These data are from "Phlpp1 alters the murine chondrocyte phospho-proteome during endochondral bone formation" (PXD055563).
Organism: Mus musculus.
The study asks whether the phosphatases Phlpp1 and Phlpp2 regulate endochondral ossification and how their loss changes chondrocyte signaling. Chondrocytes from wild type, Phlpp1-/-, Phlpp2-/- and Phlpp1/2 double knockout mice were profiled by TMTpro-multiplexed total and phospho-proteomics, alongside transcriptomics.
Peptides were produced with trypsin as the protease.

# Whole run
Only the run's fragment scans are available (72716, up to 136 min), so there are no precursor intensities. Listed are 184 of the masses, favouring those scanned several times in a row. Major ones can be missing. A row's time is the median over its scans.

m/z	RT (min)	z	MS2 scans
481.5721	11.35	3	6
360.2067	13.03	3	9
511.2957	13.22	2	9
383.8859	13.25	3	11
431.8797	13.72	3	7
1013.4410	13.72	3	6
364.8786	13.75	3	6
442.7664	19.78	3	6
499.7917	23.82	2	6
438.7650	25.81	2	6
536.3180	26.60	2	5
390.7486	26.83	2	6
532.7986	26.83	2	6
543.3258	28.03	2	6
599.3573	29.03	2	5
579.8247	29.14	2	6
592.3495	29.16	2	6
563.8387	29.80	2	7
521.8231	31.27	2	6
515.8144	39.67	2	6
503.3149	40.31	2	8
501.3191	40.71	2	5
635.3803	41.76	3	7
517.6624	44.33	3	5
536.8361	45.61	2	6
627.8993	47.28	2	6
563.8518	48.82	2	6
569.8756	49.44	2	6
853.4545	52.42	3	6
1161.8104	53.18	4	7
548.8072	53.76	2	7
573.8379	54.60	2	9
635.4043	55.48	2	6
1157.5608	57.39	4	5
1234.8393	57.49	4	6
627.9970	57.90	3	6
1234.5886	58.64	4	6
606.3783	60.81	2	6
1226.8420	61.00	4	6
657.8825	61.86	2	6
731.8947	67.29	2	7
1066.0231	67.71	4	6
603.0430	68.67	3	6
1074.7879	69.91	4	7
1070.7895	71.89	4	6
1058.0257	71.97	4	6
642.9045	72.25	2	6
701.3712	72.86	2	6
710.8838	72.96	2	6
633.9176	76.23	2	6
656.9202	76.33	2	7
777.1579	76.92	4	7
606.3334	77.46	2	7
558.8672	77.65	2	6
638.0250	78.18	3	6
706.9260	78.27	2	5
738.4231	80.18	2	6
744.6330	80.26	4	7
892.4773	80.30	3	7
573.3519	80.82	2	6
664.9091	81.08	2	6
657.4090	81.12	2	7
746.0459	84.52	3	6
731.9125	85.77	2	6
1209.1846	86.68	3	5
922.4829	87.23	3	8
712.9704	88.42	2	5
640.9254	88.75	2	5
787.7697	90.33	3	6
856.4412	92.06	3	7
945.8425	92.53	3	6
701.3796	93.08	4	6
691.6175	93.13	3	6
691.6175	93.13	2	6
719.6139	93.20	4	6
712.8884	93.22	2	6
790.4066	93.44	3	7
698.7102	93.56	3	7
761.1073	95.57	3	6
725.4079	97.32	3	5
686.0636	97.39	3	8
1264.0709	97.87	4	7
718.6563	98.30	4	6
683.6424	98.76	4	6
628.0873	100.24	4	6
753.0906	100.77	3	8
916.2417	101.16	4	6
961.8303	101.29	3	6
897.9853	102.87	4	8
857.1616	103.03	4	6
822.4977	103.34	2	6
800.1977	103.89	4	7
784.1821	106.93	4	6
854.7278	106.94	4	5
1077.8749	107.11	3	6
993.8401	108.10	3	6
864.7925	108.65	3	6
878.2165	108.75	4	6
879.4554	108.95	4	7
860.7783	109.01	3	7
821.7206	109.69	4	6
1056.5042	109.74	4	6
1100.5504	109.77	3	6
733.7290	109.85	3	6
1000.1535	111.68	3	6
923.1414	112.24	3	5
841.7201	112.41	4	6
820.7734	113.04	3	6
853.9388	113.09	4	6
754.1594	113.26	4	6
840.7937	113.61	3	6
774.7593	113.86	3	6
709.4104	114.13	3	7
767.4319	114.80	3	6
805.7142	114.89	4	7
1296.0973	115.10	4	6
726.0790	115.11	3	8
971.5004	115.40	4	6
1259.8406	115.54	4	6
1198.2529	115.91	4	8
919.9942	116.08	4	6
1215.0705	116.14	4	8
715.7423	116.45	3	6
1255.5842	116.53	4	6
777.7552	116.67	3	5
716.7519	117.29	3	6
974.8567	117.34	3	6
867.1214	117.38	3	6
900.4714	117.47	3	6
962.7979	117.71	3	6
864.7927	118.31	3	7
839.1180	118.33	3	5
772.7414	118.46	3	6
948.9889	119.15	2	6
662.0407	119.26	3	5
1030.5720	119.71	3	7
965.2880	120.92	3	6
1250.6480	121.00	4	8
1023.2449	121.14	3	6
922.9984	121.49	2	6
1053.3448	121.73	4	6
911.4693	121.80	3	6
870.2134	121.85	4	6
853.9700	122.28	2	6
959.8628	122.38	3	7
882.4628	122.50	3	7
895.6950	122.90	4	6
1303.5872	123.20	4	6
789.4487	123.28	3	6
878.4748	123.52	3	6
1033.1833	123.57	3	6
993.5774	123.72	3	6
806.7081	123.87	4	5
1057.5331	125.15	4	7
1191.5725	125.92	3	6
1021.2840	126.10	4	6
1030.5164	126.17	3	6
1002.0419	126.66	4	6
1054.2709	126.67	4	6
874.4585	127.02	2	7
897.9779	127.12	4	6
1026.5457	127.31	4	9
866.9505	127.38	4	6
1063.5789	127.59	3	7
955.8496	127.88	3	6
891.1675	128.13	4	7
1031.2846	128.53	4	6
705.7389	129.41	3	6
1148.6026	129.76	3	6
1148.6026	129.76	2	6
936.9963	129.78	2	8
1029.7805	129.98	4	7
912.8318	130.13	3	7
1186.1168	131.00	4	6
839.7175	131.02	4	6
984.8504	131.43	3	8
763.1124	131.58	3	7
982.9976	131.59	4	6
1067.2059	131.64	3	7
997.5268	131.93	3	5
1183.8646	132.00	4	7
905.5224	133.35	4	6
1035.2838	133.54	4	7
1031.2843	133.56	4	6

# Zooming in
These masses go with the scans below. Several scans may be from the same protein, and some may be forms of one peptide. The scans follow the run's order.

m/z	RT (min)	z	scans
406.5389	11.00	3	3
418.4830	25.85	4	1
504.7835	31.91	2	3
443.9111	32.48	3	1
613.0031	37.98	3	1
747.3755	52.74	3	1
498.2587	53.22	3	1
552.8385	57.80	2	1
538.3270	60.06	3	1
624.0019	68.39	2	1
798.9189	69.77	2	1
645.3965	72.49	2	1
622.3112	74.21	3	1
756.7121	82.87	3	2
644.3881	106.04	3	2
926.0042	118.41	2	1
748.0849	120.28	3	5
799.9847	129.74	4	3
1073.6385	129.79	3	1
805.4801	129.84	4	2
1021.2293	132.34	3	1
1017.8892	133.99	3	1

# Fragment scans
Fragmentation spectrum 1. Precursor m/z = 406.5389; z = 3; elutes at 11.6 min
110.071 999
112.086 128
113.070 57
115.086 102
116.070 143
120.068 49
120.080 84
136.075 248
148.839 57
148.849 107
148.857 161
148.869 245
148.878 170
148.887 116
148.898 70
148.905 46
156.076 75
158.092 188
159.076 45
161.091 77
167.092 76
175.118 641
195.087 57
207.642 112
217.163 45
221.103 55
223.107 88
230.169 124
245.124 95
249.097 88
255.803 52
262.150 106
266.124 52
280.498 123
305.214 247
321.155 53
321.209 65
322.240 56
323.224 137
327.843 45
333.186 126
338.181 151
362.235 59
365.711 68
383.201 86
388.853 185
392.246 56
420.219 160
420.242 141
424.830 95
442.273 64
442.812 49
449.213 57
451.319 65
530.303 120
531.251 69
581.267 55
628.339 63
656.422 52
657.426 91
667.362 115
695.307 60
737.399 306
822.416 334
Peak assignments: -
Peptide candidates: no confident match

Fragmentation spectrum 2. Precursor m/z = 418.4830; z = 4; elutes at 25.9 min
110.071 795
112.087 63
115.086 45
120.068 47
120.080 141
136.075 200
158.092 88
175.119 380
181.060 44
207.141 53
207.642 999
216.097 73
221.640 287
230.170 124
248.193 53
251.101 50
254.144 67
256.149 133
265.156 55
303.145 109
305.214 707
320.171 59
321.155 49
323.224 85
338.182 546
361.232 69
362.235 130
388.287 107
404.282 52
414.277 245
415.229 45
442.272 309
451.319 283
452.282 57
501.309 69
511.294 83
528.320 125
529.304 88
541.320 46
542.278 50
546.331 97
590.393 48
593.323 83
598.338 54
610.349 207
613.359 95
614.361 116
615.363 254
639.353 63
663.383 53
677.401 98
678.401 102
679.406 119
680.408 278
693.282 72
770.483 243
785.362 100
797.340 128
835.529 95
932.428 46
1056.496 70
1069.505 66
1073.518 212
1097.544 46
Peak assignments: 110.071 = imm(H) | 112.087 = imm(R-NH3) | 136.075 = imm(Y) | 221.640 = b1++ | 256.149 = b2-H2O++ | 265.156 = b2++ | 305.214 = cleaved tag | 414.277 = a1 | 442.272 = b1 | 451.319 = y1 | 501.309 = a2 | 511.294 = b2-H2O | 529.304 = b2 | 590.393 = y2-NH3 | 639.353 = b3-H2O | 770.483 = y3
Peptide candidates:
* [TMTpro]-HSQEDYRK[TMTpro], strong
Source protein: Inositol 1,4,5-trisphosphate-gated calcium channel ITPR3 (Itpr3, P70227)

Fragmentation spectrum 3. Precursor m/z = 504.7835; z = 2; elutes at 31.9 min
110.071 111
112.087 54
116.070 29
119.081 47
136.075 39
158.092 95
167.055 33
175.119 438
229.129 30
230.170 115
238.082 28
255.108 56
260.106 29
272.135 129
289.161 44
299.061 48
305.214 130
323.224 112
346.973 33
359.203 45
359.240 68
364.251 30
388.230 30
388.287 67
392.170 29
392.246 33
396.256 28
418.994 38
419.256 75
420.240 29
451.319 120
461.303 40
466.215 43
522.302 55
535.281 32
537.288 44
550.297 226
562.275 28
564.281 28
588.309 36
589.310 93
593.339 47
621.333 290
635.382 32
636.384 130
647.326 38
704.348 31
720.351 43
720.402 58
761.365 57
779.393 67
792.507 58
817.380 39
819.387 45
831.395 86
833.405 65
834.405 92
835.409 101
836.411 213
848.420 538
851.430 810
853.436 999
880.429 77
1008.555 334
Peak assignments: 112.087 = imm(R-NH3) | 158.092 = y1-NH3 | 175.119 = y1 | 260.106 = int GMA | 272.135 = y2-NH3 | 289.161 = y2 | 305.214 = cleaved tag | 388.230 = y3 | 419.256 = b2 | 522.302 = a3 | 550.297 = b3 | 593.339 = a4 | 621.333 = b4 | 647.326 = y6 | 720.402 = b5 | 1008.555 = precursor
Peptide candidates:
* [TMTpro]-GGMAVNR, very strong
Source protein: Bifunctional coenzyme A synthase (Coasy, Q9DBL7)

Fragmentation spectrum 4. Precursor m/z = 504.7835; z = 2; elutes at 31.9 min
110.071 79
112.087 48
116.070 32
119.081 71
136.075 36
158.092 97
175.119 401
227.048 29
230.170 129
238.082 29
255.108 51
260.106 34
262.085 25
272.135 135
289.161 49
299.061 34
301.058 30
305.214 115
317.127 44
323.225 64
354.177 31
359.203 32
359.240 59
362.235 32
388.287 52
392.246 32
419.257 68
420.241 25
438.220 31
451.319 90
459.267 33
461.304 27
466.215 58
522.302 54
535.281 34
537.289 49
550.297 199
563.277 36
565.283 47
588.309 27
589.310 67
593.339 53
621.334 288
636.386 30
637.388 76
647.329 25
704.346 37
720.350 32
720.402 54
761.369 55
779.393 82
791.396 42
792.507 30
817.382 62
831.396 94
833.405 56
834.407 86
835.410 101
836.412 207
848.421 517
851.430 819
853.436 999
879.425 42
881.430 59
Same precursor as scan 3 and at about the same time. Recurring here: scan 3's b2, b3, b4, b5, y1, y2 and y6.
Peak assignments: 112.087 = imm(R-NH3) | 158.092 = y1-NH3 | 175.119 = y1 | 260.106 = int GMA | 272.135 = y2-NH3 | 289.161 = y2 | 305.214 = cleaved tag | 362.235 = b1 | 419.257 = b2 | 459.267 = y4 | 522.302 = a3 | 550.297 = b3 | 593.339 = a4 | 621.334 = b4 | 647.329 = y6 | 720.402 = b5
Peptide candidates:
* [TMTpro]-GGMAVNR, very strong
Source protein: Bifunctional coenzyme A synthase (Coasy, Q9DBL7)

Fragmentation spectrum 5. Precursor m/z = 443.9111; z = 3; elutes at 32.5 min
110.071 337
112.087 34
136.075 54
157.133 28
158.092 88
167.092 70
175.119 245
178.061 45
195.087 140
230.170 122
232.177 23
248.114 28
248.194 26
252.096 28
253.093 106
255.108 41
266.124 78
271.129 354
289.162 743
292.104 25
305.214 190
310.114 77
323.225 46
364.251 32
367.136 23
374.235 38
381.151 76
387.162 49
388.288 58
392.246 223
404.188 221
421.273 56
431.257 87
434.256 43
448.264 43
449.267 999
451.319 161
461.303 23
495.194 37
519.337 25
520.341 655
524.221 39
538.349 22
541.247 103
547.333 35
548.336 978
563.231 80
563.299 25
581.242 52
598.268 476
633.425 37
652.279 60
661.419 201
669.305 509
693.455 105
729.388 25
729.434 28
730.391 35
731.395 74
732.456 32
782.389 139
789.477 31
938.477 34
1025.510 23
Peak assignments: 110.071 = imm(H) | 112.087 = imm(R-NH3) | 158.092 = y1-NH3 | 167.092 = int GH-CO | 175.119 = y1 | 195.087 = int GH | 253.093 = int HD | 266.124 = int AGH | 271.129 = y4++ | 289.162 = y2 | 305.214 = cleaved tag | 310.114 = int GHD | 364.251 = a1 | 367.136 = int HDN | 381.151 = int AGHD | 387.162 = y3-NH3 | 392.246 = b1 | 404.188 = y3 | 421.273 = a2 | 431.257 = b2-H2O | 449.267 = b2 | 520.341 = a3 | 524.221 = y4-NH3 | 541.247 = y4 | 548.336 = b3 | 581.242 = y5-NH3 | 598.268 = y5 | 633.425 = a4 | 652.279 = y6-NH3 | 661.419 = b4 | 669.305 = y6 | 732.456 = b5 | 782.389 = y7 | 789.477 = b6 | 938.477 = y9
Peptide candidates:
* [TMTpro]-SGVLAGHDNR, very strong
Source protein: Guanine nucleotide-binding protein subunit beta-4 (Gnb4, P29387)

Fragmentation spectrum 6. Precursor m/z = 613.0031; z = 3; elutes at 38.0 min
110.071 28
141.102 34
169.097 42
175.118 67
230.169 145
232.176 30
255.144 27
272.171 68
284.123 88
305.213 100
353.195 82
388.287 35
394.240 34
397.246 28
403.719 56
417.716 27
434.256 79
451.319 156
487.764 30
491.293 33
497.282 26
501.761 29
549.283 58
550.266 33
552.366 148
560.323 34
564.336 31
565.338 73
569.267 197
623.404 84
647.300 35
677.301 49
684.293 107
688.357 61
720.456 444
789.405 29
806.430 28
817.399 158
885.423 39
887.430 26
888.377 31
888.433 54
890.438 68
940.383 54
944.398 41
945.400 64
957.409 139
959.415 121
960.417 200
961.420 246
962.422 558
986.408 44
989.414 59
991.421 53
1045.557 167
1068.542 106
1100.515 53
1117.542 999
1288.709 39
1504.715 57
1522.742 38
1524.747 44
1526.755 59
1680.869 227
Peak assignments: 284.123 = int PAD | 305.213 = cleaved tag | 353.195 = b3++ | 417.716 = b4++ | 434.256 = b1 | 451.319 = y1 | 501.761 = b6++ | 549.283 = b2 | 550.266 = b7-H2O++ | 552.366 = y2 | 623.404 = y3 | 688.357 = b3-NH3 | 720.456 = y4 | 817.399 = b4-NH3 | 1100.515 = b7-NH3 | 1117.542 = b7 | 1288.709 = y9
Peptide candidates:
* [TMTpro]-EDREPADPATK[TMTpro], very strong
Source protein: Inositol 1,4,5-trisphosphate-gated calcium channel ITPR3 (Itpr3, P70227)

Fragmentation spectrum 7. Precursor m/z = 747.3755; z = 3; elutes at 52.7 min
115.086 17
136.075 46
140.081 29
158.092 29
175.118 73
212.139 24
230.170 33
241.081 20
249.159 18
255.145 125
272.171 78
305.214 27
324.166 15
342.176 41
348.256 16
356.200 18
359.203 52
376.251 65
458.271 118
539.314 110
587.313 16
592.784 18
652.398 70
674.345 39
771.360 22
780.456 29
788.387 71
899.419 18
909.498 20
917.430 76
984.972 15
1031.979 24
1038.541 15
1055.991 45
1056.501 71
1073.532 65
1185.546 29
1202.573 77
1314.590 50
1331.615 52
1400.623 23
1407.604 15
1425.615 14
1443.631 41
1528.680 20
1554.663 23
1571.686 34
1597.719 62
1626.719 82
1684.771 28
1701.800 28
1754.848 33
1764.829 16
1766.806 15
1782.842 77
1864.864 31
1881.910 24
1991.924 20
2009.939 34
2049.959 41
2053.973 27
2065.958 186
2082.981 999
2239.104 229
Peak assignments: 136.075 = imm(Y) | 158.092 = y1-NH3 | 175.118 = y1 | 255.145 = y2-NH3 | 272.171 = y2 | 305.214 = cleaved tag | 342.176 = y3-NH3 | 348.256 = a1 | 359.203 = y3 | 376.251 = b1 | 458.271 = y4 | 539.314 = b2 | 587.313 = y5 | 592.784 = y10-H2O++ | 652.398 = b3 | 674.345 = y6 | 771.360 = y7-NH3 | 780.456 = b4 | 788.387 = y7 | 899.419 = y8-H2O | 909.498 = b5 | 917.430 = y8 | 984.972 = b14++ | 1038.541 = b6 | 1056.501 = y9-NH3 | 1073.532 = y9 | 1185.546 = y10-NH3 | 1202.573 = y10 | 1314.590 = y11-NH3 | 1331.615 = y11 | 1443.631 = y12-NH3 | 1571.686 = y13-NH3 | 1684.771 = y14-NH3 | 1701.800 = y14 | 1754.848 = a12 | 1764.829 = b12-H2O | 1782.842 = b12 | 1864.864 = y15 | 1881.910 = b13
Peptide candidates:
* [TMTpro]-AYLQEEERENSEVSPR, very strong
Source protein: Inositol 1,4,5-trisphosphate-gated calcium channel ITPR3 (Itpr3, P70227)

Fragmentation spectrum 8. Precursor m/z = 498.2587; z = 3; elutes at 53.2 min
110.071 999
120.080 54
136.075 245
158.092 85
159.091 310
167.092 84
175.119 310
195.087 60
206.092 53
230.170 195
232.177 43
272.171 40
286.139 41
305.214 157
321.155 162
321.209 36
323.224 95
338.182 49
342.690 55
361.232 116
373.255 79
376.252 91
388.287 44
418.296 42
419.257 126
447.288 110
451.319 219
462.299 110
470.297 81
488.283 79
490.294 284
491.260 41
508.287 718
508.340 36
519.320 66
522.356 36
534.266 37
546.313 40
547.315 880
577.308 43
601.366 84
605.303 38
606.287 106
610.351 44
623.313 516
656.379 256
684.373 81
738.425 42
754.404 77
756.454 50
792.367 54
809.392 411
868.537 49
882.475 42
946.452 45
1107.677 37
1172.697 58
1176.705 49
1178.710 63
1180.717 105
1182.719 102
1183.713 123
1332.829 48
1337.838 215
Peak assignments: 110.071 = imm(H) | 136.075 = imm(Y) | 158.092 = y1-NH3 | 159.091 = imm(W) | 167.092 = int GH-CO | 175.119 = y1 | 195.087 = int GH | 286.139 = int N[Deamidated]GL | 305.214 = cleaved tag | 321.155 = y2-NH3 | 338.182 = y2 | 342.690 = b5++ | 419.257 = b2 | 462.299 = a3 | 490.294 = b3 | 491.260 = y4-NH3 | 508.287 = y4 | 519.320 = a4 | 547.315 = b4 | 606.287 = y5-NH3 | 623.313 = y5 | 656.379 = a5 | 684.373 = b5 | 792.367 = y6-NH3 | 809.392 = y6 | 946.452 = y7
Peptide candidates:
* [TMTpro]-GGAGHWN[Deamidated]GLYR, very strong
Source protein: Inositol 1,4,5-trisphosphate-gated calcium channel ITPR3 (Itpr3, P70227)

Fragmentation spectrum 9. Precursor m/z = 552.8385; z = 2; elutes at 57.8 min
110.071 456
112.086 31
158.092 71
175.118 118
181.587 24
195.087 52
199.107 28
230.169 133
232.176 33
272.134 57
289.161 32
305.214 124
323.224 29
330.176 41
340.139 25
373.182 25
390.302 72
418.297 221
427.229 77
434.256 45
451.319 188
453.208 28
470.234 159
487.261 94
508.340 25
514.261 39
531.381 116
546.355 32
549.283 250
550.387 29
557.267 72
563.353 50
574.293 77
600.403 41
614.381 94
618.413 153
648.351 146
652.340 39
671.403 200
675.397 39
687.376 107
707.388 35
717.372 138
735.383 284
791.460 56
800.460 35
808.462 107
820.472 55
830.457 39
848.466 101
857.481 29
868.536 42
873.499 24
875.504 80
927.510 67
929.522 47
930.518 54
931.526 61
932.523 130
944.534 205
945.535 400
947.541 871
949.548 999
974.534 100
Peak assignments: 112.086 = imm(R-NH3) | 158.092 = y1-NH3 | 175.118 = y1 | 272.134 = y3-NH3 | 289.161 = y3 | 305.214 = cleaved tag | 373.182 = y4-NH3 | 390.302 = a1 | 418.297 = b1 | 470.234 = y5-NH3 | 487.261 = y5 | 531.381 = b2 | 557.267 = y6-NH3 | 574.293 = y6 | 600.403 = b3-H2O | 618.413 = b3 | 687.376 = y7
Peptide candidates:
* [TMTpro]-LISPTGGR, very strong
Source protein: Protein transport protein Sec24A (Sec24a, Q3U2P1)

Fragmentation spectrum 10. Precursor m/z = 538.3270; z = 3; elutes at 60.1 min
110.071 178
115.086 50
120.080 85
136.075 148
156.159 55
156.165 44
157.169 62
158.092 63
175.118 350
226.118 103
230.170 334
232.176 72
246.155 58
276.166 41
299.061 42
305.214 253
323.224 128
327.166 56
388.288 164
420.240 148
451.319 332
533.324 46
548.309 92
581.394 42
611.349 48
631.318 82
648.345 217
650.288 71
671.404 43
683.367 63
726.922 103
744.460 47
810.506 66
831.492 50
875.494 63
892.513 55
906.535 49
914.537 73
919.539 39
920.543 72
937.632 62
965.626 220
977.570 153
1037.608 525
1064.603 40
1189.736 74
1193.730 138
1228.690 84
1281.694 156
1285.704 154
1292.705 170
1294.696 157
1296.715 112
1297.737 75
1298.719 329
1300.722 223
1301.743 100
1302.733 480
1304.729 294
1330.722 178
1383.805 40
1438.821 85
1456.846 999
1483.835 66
Peak assignments: 120.080 = imm(F) | 158.092 = y1-NH3 | 175.118 = y1 | 305.214 = cleaved tag | 420.240 = b1 | 533.324 = b2 | 631.318 = y5-NH3 | 648.345 = y5 | 937.632 = a3 | 965.626 = b3 | 1193.730 = y7
Peptide candidates:
* [TMTpro]-DLK[TMTpro]PQTFR, strong
Source protein: Integrator complex subunit 6 (Ints6, Q6PCM2)

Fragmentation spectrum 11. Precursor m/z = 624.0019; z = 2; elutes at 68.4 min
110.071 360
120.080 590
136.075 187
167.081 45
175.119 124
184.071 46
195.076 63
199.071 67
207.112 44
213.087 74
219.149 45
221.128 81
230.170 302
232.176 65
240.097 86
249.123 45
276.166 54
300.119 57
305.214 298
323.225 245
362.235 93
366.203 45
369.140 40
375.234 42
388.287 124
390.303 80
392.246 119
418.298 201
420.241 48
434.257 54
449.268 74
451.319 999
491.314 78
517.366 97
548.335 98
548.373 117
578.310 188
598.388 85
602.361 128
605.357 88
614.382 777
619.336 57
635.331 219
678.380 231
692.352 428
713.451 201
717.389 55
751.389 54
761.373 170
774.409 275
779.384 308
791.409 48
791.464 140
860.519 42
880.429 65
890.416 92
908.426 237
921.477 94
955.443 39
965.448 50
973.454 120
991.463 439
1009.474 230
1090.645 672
Peak assignments: -
Peptide candidates: no reliable match
Part of the spectrum fits: [TMTpro]-SVGGSGGGSFGDNLVTR [z=3] - 175.119 = y1 | 276.166 = y2 | 375.234 = y3 | 491.314 = b2 | 548.335 = b3 | 602.361 = y5 | 605.357 = b4 | 717.389 = y6 | 774.409 = y7 | 921.477 = y8

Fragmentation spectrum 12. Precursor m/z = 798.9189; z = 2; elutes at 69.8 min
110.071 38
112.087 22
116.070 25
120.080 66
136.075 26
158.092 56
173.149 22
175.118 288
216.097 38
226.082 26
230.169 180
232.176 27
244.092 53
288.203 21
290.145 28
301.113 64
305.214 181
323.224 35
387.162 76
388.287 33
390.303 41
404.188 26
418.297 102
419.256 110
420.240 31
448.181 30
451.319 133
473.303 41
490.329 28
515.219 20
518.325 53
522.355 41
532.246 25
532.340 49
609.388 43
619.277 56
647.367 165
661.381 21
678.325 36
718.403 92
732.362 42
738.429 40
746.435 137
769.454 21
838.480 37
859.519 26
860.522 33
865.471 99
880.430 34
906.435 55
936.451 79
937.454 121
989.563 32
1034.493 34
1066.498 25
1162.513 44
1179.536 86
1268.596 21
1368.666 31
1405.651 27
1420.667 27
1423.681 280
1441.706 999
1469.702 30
Peak assignments: 112.087 = imm(R-NH3) | 120.080 = imm(F) | 158.092 = y1-NH3 | 175.118 = y1 | 290.145 = y2 | 301.113 = int NEG | 305.214 = cleaved tag | 387.162 = y3-NH3 | 390.303 = a1 | 404.188 = y3 | 418.297 = b1 | 448.181 = int NEGF | 515.219 = y4-NH3 | 532.246 = y4 | 532.340 = b2 | 619.277 = y5 | 661.381 = b3 | 718.403 = b4 | 732.362 = y6 | 865.471 = b5 | 936.451 = y8 | 1162.513 = y10-NH3 | 1179.536 = y10
Peptide candidates:
* [TMTpro]-LNEGFISQNDR, very strong
Source protein: Inositol 1,4,5-trisphosphate-gated calcium channel ITPR3 (Itpr3, P70227)
Probably co-isolated: [TMTpro]-NVEVIESAK[TMTpro] [z=2] - 451.319 = y1 | 518.325 = b2 | 522.355 = y2 | 609.388 = y3 | 647.367 = b3 | 738.429 = y4 | 746.435 = b4 | 859.519 = b5

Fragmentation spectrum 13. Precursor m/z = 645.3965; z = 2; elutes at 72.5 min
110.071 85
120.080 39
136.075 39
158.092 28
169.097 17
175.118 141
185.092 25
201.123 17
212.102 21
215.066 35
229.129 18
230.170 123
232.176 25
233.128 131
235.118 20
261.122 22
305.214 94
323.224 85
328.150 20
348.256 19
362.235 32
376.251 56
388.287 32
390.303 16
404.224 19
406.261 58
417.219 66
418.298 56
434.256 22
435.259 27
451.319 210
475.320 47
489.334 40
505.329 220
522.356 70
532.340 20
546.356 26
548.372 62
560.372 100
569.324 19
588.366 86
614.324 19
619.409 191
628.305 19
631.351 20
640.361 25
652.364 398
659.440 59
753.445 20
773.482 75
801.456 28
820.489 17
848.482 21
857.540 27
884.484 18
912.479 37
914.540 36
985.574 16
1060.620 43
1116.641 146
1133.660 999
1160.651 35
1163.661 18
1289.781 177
Peak assignments: 158.092 = y1-NH3 | 175.118 = y1 | 229.129 = y2-NH3 | 305.214 = cleaved tag | 348.256 = a1 | 376.251 = b1 | 404.224 = y4 | 489.334 = b2 | 560.372 = b3 | 614.324 = y6-NH3 | 631.351 = y6 | 659.440 = b4 | 773.482 = b5 | 801.456 = y8 | 914.540 = y9 | 1289.781 = precursor
Peptide candidates:
* [TMTpro]-ALAVNISAAR, strong
Source protein: T-complex protein 1 subunit zeta (Cct6a, P80317)

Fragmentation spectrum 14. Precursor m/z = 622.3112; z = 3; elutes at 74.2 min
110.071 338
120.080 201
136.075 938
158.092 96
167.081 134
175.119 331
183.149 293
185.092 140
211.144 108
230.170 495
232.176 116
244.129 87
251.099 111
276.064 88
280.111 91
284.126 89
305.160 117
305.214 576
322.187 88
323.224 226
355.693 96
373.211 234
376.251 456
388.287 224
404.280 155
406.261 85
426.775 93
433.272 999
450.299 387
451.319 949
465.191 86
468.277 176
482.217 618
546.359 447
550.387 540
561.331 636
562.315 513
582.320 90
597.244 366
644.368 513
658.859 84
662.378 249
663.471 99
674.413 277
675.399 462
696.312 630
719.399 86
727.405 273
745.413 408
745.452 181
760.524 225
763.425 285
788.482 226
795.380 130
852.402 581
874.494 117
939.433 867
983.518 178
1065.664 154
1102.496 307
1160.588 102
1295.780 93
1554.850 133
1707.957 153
Peak assignments: 120.080 = imm(F) | 136.075 = imm(Y) | 158.092 = y1-NH3 | 175.119 = y1 | 244.129 = int SGV | 276.064 = int DC[Carbamidomethyl] | 305.160 = y2-NH3 | 305.214 = cleaved tag | 322.187 = y2 | 376.251 = b1 | 433.272 = b2 | 465.191 = y3-NH3 | 482.217 = y3 | 561.331 = b3 | 597.244 = y4 | 644.368 = b4-H2O | 662.378 = b4 | 696.312 = y5 | 745.413 = b5-H2O | 763.425 = b5 | 795.380 = y6 | 852.402 = y7 | 939.433 = y8 | 1102.496 = y9
Peptide candidates:
* [TMTpro]-AGQTTYSGVVDC[Carbamidomethyl]FR, very strong
Source protein: Electrogenic aspartate/glutamate antiporter SLC25A12, mitochondrial (Slc25a12, Q8BH59)

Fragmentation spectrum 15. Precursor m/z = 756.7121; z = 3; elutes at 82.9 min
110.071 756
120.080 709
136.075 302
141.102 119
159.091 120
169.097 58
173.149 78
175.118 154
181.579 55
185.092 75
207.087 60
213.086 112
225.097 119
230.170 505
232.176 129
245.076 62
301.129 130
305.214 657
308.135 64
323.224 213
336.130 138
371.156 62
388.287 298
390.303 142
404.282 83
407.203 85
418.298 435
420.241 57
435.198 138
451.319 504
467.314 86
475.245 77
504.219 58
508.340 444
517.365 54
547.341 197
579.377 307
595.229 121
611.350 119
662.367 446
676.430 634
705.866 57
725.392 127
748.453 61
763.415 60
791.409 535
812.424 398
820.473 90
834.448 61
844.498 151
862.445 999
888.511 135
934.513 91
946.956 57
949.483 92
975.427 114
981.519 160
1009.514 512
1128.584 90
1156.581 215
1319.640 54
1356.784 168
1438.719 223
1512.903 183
Peak assignments: 110.071 = imm(H) | 120.080 = imm(F) | 136.075 = imm(Y) | 207.087 = int HS-H2O | 225.097 = int HS | 245.076 = int ED | 301.129 = int YH | 305.214 = cleaved tag | 390.303 = a1 | 418.298 = b1 | 451.319 = y1 | 475.245 = y5++ | 547.341 = b2 | 611.350 = y2 | 662.367 = b3 | 725.392 = y3 | 763.415 = a4 | 791.409 = b4 | 812.424 = y4 | 834.448 = a5 | 862.445 = b5 | 949.483 = y5 | 981.519 = a6 | 1009.514 = b6 | 1128.584 = a7 | 1156.581 = b7 | 1319.640 = b8
Peptide candidates:
* [TMTpro]-LEDEAFFYHSNC[Carbamidomethyl]K[TMTpro], very strong
Source protein: Thymocyte nuclear protein 1 (Thyn1, Q91YJ3)

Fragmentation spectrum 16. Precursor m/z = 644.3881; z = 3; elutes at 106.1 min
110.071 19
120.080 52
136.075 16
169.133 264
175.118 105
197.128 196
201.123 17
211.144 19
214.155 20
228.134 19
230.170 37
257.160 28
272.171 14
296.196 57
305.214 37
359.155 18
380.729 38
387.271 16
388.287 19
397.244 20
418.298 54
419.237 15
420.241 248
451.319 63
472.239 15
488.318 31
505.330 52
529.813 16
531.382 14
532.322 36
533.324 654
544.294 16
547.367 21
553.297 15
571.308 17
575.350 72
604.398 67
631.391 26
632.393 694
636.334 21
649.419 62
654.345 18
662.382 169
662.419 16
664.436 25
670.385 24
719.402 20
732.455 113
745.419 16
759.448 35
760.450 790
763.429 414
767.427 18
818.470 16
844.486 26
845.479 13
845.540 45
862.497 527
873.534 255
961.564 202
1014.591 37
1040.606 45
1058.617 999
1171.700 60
Peak assignments: 169.133 = int PV-CO | 175.118 = y1 | 197.128 = int PV | 201.123 = int VT | 211.144 = int LP | 228.134 = int VQ | 257.160 = y2-NH3 | 296.196 = int PVV | 305.214 = cleaved tag | 387.271 = y3 | 397.244 = int PVVT | 420.241 = b1 | 488.318 = y4 | 505.330 = a2 | 529.813 = y10++ | 533.324 = b2 | 571.308 = int PVVTSS | 575.350 = y5 | 604.398 = a3 | 632.393 = b3 | 662.382 = y6 | 732.455 = a4 | 745.419 = y7-H2O | 760.450 = b4 | 763.429 = y7 | 844.486 = y8-H2O | 845.479 = y8-NH3 | 845.540 = a5 | 862.497 = y8 | 873.534 = b5 | 961.564 = y9 | 1040.606 = y10-H2O | 1058.617 = y10 | 1171.700 = y11
Peptide candidates:
* [TMTpro]-DLVQLPVVTSSTIVR, very strong
Source protein: Protein transport protein Sec24A (Sec24a, Q3U2P1)

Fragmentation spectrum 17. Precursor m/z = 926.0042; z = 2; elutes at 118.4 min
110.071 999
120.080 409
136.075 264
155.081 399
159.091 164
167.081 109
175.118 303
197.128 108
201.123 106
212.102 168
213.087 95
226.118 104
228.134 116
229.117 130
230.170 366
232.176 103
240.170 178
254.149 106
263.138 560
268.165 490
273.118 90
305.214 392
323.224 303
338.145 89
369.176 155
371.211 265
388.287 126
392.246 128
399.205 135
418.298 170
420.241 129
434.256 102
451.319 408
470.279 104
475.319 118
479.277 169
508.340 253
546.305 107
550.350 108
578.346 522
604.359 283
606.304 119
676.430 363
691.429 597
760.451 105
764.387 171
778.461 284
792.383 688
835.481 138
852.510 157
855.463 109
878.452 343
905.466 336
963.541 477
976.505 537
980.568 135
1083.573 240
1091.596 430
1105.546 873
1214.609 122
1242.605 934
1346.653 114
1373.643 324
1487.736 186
Peak assignments: 120.080 = imm(F) | 263.138 = y2 | 268.165 = int PGL | 273.118 = int SGQ | 305.214 = cleaved tag | 392.246 = b1 | 399.205 = int PGLM | 479.277 = b2 | 550.350 = a3 | 578.346 = b3 | 691.429 = b4 | 760.451 = b5-H2O | 778.461 = b5 | 835.481 = b6 | 963.541 = b7 | 1091.596 = b8
Peptide candidates:
* [TMTpro]-SSVLSGQQPGLMVPF, very strong
Source protein: Protein transport protein Sec24A (Sec24a, Q3U2P1)

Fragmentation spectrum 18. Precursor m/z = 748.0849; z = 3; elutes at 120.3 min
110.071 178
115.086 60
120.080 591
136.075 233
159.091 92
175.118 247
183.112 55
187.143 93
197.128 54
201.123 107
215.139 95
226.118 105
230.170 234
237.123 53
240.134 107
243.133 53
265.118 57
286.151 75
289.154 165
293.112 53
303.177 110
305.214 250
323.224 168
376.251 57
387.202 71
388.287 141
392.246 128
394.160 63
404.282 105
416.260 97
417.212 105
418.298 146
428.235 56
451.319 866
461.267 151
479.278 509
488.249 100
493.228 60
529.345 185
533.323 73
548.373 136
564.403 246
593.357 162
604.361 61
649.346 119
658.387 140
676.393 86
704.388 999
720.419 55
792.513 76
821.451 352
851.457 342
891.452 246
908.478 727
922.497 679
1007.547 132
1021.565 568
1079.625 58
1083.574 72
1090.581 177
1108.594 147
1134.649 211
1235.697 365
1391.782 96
Peak assignments: 120.080 = imm(F) | 136.075 = imm(Y) | 175.118 = y1 | 183.112 = int VT-H2O | 187.143 = int TL-CO | 197.128 = int TL-H2O | 201.123 = int VT | 215.139 = int TL | 226.118 = int PQ | 237.123 = int TY-CO | 243.133 = int EL | 265.118 = int TY | 286.151 = y2-NH3 | 293.112 = int YE | 303.177 = y2 | 305.214 = cleaved tag | 392.246 = b1 | 394.160 = int TYE | 416.260 = y3 | 461.267 = b2-H2O | 479.278 = b2 | 493.228 = int VTYE | 529.345 = y4 | 658.387 = y5 | 676.393 = a4 | 704.388 = b4 | 821.451 = y6 | 851.457 = b5 | 891.452 = b6-NH3 | 908.478 = b6 | 922.497 = y7 | 1007.547 = b7 | 1021.565 = y8 | 1090.581 = b8-H2O | 1108.594 = b8 | 1134.649 = y9 | 1235.697 = y10 | 1391.782 = y12
Peptide candidates:
* [TMTpro]-SSPQFGVTLVTYELLQR, very strong
Source protein: Electrogenic aspartate/glutamate antiporter SLC25A12, mitochondrial (Slc25a12, Q8BH59)

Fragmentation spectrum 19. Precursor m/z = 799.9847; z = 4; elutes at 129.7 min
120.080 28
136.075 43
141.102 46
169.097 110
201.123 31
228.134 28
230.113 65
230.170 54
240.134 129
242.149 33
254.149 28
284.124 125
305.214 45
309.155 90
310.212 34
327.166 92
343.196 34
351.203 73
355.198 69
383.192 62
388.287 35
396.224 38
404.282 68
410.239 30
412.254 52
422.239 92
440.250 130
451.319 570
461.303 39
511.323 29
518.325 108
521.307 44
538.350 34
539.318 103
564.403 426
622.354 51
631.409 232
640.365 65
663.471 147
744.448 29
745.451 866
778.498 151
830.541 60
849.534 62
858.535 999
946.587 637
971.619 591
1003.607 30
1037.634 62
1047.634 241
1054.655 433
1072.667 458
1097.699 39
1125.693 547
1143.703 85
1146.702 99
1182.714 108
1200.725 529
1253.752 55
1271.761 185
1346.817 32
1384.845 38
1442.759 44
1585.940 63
Peak assignments: 141.102 = int PA-CO | 169.097 = int PA | 201.123 = int SL | 228.134 = int IN | 230.113 = int TAG | 240.134 = int PAA | 242.149 = int GAL | 254.149 = int GVP | 284.124 = int PAD | 305.214 = cleaved tag | 327.166 = int PAAS | 343.196 = int LTAG | 383.192 = int PADV | 404.282 = b1 | 440.250 = int PAASL | 451.319 = y1 | 461.303 = b2 | 518.325 = b3 | 539.318 = int PAASLV | 564.403 = y2 | 631.409 = b4 | 663.471 = y3 | 745.451 = b5 | 778.498 = y4 | 830.541 = a6 | 849.534 = y5 | 858.535 = b6 | 946.587 = y6 | 971.619 = b7 | 1047.634 = y7 | 1054.655 = b8-H2O | 1072.667 = b8 | 1125.693 = b9-H2O | 1143.703 = b9 | 1146.702 = y8 | 1182.714 = b10-H2O | 1200.725 = b10 | 1253.752 = b11-H2O | 1271.761 = b11 | 1346.817 = y10 | 1384.845 = b12 | 1585.940 = y13
Peptide candidates:
* [TMTpro]-VGGINLLTAGALAGVPAASLVTPADVIK[TMTpro], very strong
Source protein: Electrogenic aspartate/glutamate antiporter SLC25A12, mitochondrial (Slc25a12, Q8BH59)

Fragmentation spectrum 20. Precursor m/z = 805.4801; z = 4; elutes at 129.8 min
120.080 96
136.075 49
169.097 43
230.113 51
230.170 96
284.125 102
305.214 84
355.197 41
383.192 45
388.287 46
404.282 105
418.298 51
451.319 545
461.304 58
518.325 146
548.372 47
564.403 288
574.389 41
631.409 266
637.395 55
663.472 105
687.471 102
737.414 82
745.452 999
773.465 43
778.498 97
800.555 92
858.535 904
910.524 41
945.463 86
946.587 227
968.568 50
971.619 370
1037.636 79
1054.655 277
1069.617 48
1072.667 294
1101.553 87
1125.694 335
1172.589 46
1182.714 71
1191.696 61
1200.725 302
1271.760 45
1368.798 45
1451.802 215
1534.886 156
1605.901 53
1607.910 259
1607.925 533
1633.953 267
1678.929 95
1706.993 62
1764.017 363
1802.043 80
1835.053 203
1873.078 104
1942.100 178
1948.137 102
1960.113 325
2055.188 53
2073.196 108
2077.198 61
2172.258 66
Peak assignments: -
Peptide candidates: unknown

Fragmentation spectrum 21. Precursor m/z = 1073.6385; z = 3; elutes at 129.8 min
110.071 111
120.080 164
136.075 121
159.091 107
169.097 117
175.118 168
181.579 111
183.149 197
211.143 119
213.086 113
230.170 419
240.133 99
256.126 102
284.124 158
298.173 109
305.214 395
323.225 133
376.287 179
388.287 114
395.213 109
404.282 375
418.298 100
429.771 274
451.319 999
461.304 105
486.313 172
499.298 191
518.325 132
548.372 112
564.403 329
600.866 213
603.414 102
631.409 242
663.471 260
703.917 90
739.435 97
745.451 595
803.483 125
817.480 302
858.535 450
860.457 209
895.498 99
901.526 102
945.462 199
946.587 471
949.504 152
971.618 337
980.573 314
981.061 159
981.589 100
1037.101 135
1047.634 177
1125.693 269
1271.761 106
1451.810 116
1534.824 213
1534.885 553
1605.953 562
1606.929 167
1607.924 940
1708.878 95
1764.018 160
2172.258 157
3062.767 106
Peak assignments: -
Peptide candidates: unidentified

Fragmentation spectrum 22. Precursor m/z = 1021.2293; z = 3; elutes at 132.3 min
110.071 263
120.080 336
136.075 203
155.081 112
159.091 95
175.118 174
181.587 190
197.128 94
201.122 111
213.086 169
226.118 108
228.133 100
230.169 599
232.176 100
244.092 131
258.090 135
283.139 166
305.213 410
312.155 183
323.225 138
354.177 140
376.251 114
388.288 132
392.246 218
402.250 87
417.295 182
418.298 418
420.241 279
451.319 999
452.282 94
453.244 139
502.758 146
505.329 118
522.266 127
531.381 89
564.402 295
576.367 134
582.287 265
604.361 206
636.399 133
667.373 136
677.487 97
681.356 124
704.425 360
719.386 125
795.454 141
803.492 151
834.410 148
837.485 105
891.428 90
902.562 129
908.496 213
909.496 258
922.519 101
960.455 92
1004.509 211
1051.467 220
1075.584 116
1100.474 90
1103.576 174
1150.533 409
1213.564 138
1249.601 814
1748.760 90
Peak assignments: 226.118 = int PGA | 228.133 = int GAV | 283.139 = int PGAG | 305.213 = cleaved tag | 354.177 = int PGAGA | 392.246 = a1 | 420.241 = b1 | 451.319 = y1 | 453.244 = int PGAGAV | 564.402 = y2 | 576.367 = a3 | 604.361 = b3 | 677.487 = y3 | 719.386 = b4 | 834.410 = b5 | 891.428 = b6 | 1051.467 = b7 | 1150.533 = b8 | 1249.601 = b9
Peptide candidates:
* [TMTpro]-N[Deamidated]AIDDGC[Carbamidomethyl]VVPGAGAVEVALAEALIK[TMTpro], strong
Source protein: T-complex protein 1 subunit zeta (Cct6a, P80317)

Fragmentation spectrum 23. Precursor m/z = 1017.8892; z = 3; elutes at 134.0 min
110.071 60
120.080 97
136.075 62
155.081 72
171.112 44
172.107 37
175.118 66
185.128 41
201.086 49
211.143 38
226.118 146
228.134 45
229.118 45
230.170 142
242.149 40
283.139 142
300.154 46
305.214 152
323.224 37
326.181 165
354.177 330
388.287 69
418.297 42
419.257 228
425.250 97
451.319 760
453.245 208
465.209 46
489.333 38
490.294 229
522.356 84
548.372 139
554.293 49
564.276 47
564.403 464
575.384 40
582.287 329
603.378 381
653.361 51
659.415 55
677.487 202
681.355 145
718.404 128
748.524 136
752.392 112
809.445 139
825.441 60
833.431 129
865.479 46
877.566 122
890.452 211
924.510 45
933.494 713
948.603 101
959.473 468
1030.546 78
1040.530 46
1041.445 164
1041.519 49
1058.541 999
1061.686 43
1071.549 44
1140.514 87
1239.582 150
Relative to scan 22, the neutral mass is about 10.02 Da lighter. Shared peaks include scan 22's y1, y2 and y3. Moved by the same mass: scan 22's b7 to 1041.445, b8 to 1140.514, b9 to 1239.582.
Peak assignments: 226.118 = int PGA | 228.134 = int GAV | 283.139 = int PGAG | 300.154 = int AID | 305.214 = cleaved tag | 354.177 = int PGAGA | 419.257 = b1 | 451.319 = y1 | 453.245 = int PGAGAV | 490.294 = b2 | 564.403 = y2 | 575.384 = a3 | 603.378 = b3 | 677.487 = y3 | 718.404 = b4 | 748.524 = y4 | 833.431 = b5 | 877.566 = y5 | 890.452 = b6 | 948.603 = y6 | 1041.445 = b7 | 1061.686 = y7 | 1140.514 = b8 | 1239.582 = b9
Peptide candidates:
* [TMTpro]-NAIDDGC[Trioxidation]VVPGAGAVEVALAEALIK[TMTpro], strong
Source protein: T-complex protein 1 subunit zeta (Cct6a, P80317)

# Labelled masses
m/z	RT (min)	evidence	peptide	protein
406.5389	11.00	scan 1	no label	-
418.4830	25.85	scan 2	[TMTpro]-HSQEDYRK[TMTpro]	Itpr3
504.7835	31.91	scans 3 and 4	[TMTpro]-GGMAVNR	Coasy
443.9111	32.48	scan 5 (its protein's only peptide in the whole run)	[TMTpro]-SGVLAGHDNR	Gnb4 (rests on one peptide)
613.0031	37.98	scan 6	[TMTpro]-EDREPADPATK[TMTpro]	Itpr3
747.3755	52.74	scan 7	[TMTpro]-AYLQEEERENSEVSPR	Itpr3
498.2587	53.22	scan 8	[TMTpro]-GGAGHWN[Deamidated]GLYR	Itpr3
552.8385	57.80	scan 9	[TMTpro]-LISPTGGR	Sec24a
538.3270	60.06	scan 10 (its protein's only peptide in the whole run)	[TMTpro]-DLK[TMTpro]PQTFR	Ints6 (rests on one peptide)
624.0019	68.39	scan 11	no label	-
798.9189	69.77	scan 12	[TMTpro]-LNEGFISQNDR	Itpr3
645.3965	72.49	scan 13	[TMTpro]-ALAVNISAAR	Cct6a
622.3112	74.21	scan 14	[TMTpro]-AGQTTYSGVVDC[Carbamidomethyl]FR	Slc25a12
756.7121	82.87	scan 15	[TMTpro]-LEDEAFFYHSNC[Carbamidomethyl]K[TMTpro]	Thyn1
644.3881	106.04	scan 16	[TMTpro]-DLVQLPVVTSSTIVR	Sec24a
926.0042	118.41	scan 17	[TMTpro]-SSVLSGQQPGLMVPF	Sec24a
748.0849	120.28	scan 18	[TMTpro]-SSPQFGVTLVTYELLQR	Slc25a12
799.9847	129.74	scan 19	[TMTpro]-VGGINLLTAGALAGVPAASLVTPADVIK[TMTpro]	Slc25a12
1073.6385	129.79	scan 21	no label	-
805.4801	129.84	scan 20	no label	-
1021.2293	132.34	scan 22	[TMTpro]-N[Deamidated]AIDDGC[Carbamidomethyl]VVPGAGAVEVALAEALIK[TMTpro]	Cct6a
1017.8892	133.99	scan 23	[TMTpro]-NAIDDGC[Trioxidation]VVPGAGAVEVALAEALIK[TMTpro]	Cct6a

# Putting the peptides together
- Scans 2, 6, 7, 8 and 12: 5 peptides of Inositol 1,4,5-trisphosphate-gated calcium channel ITPR3 (Itpr3, P70227). These scans cover residues 295-305, 459-469, 562-569, 1817-1827 and 2031-2046 of its 2670 residues.
- Scans 9, 16 and 17: 3 peptides of Protein transport protein Sec24A (Sec24a, Q3U2P1). These scans cover residues 413-427, 623-630 and 877-891 of its 1090 residues.
- Scans 13, 22 and 23: 2 peptides of T-complex protein 1 subunit zeta (Cct6a, P80317). These scans cover residues 19-28 and 400-424 of its 531 residues.
- Scans 14, 18 and 19: 3 peptides of Electrogenic aspartate/glutamate antiporter SLC25A12, mitochondrial (Slc25a12, Q8BH59). These scans cover residues 516-543, 552-565 and 587-603 of its 677 residues.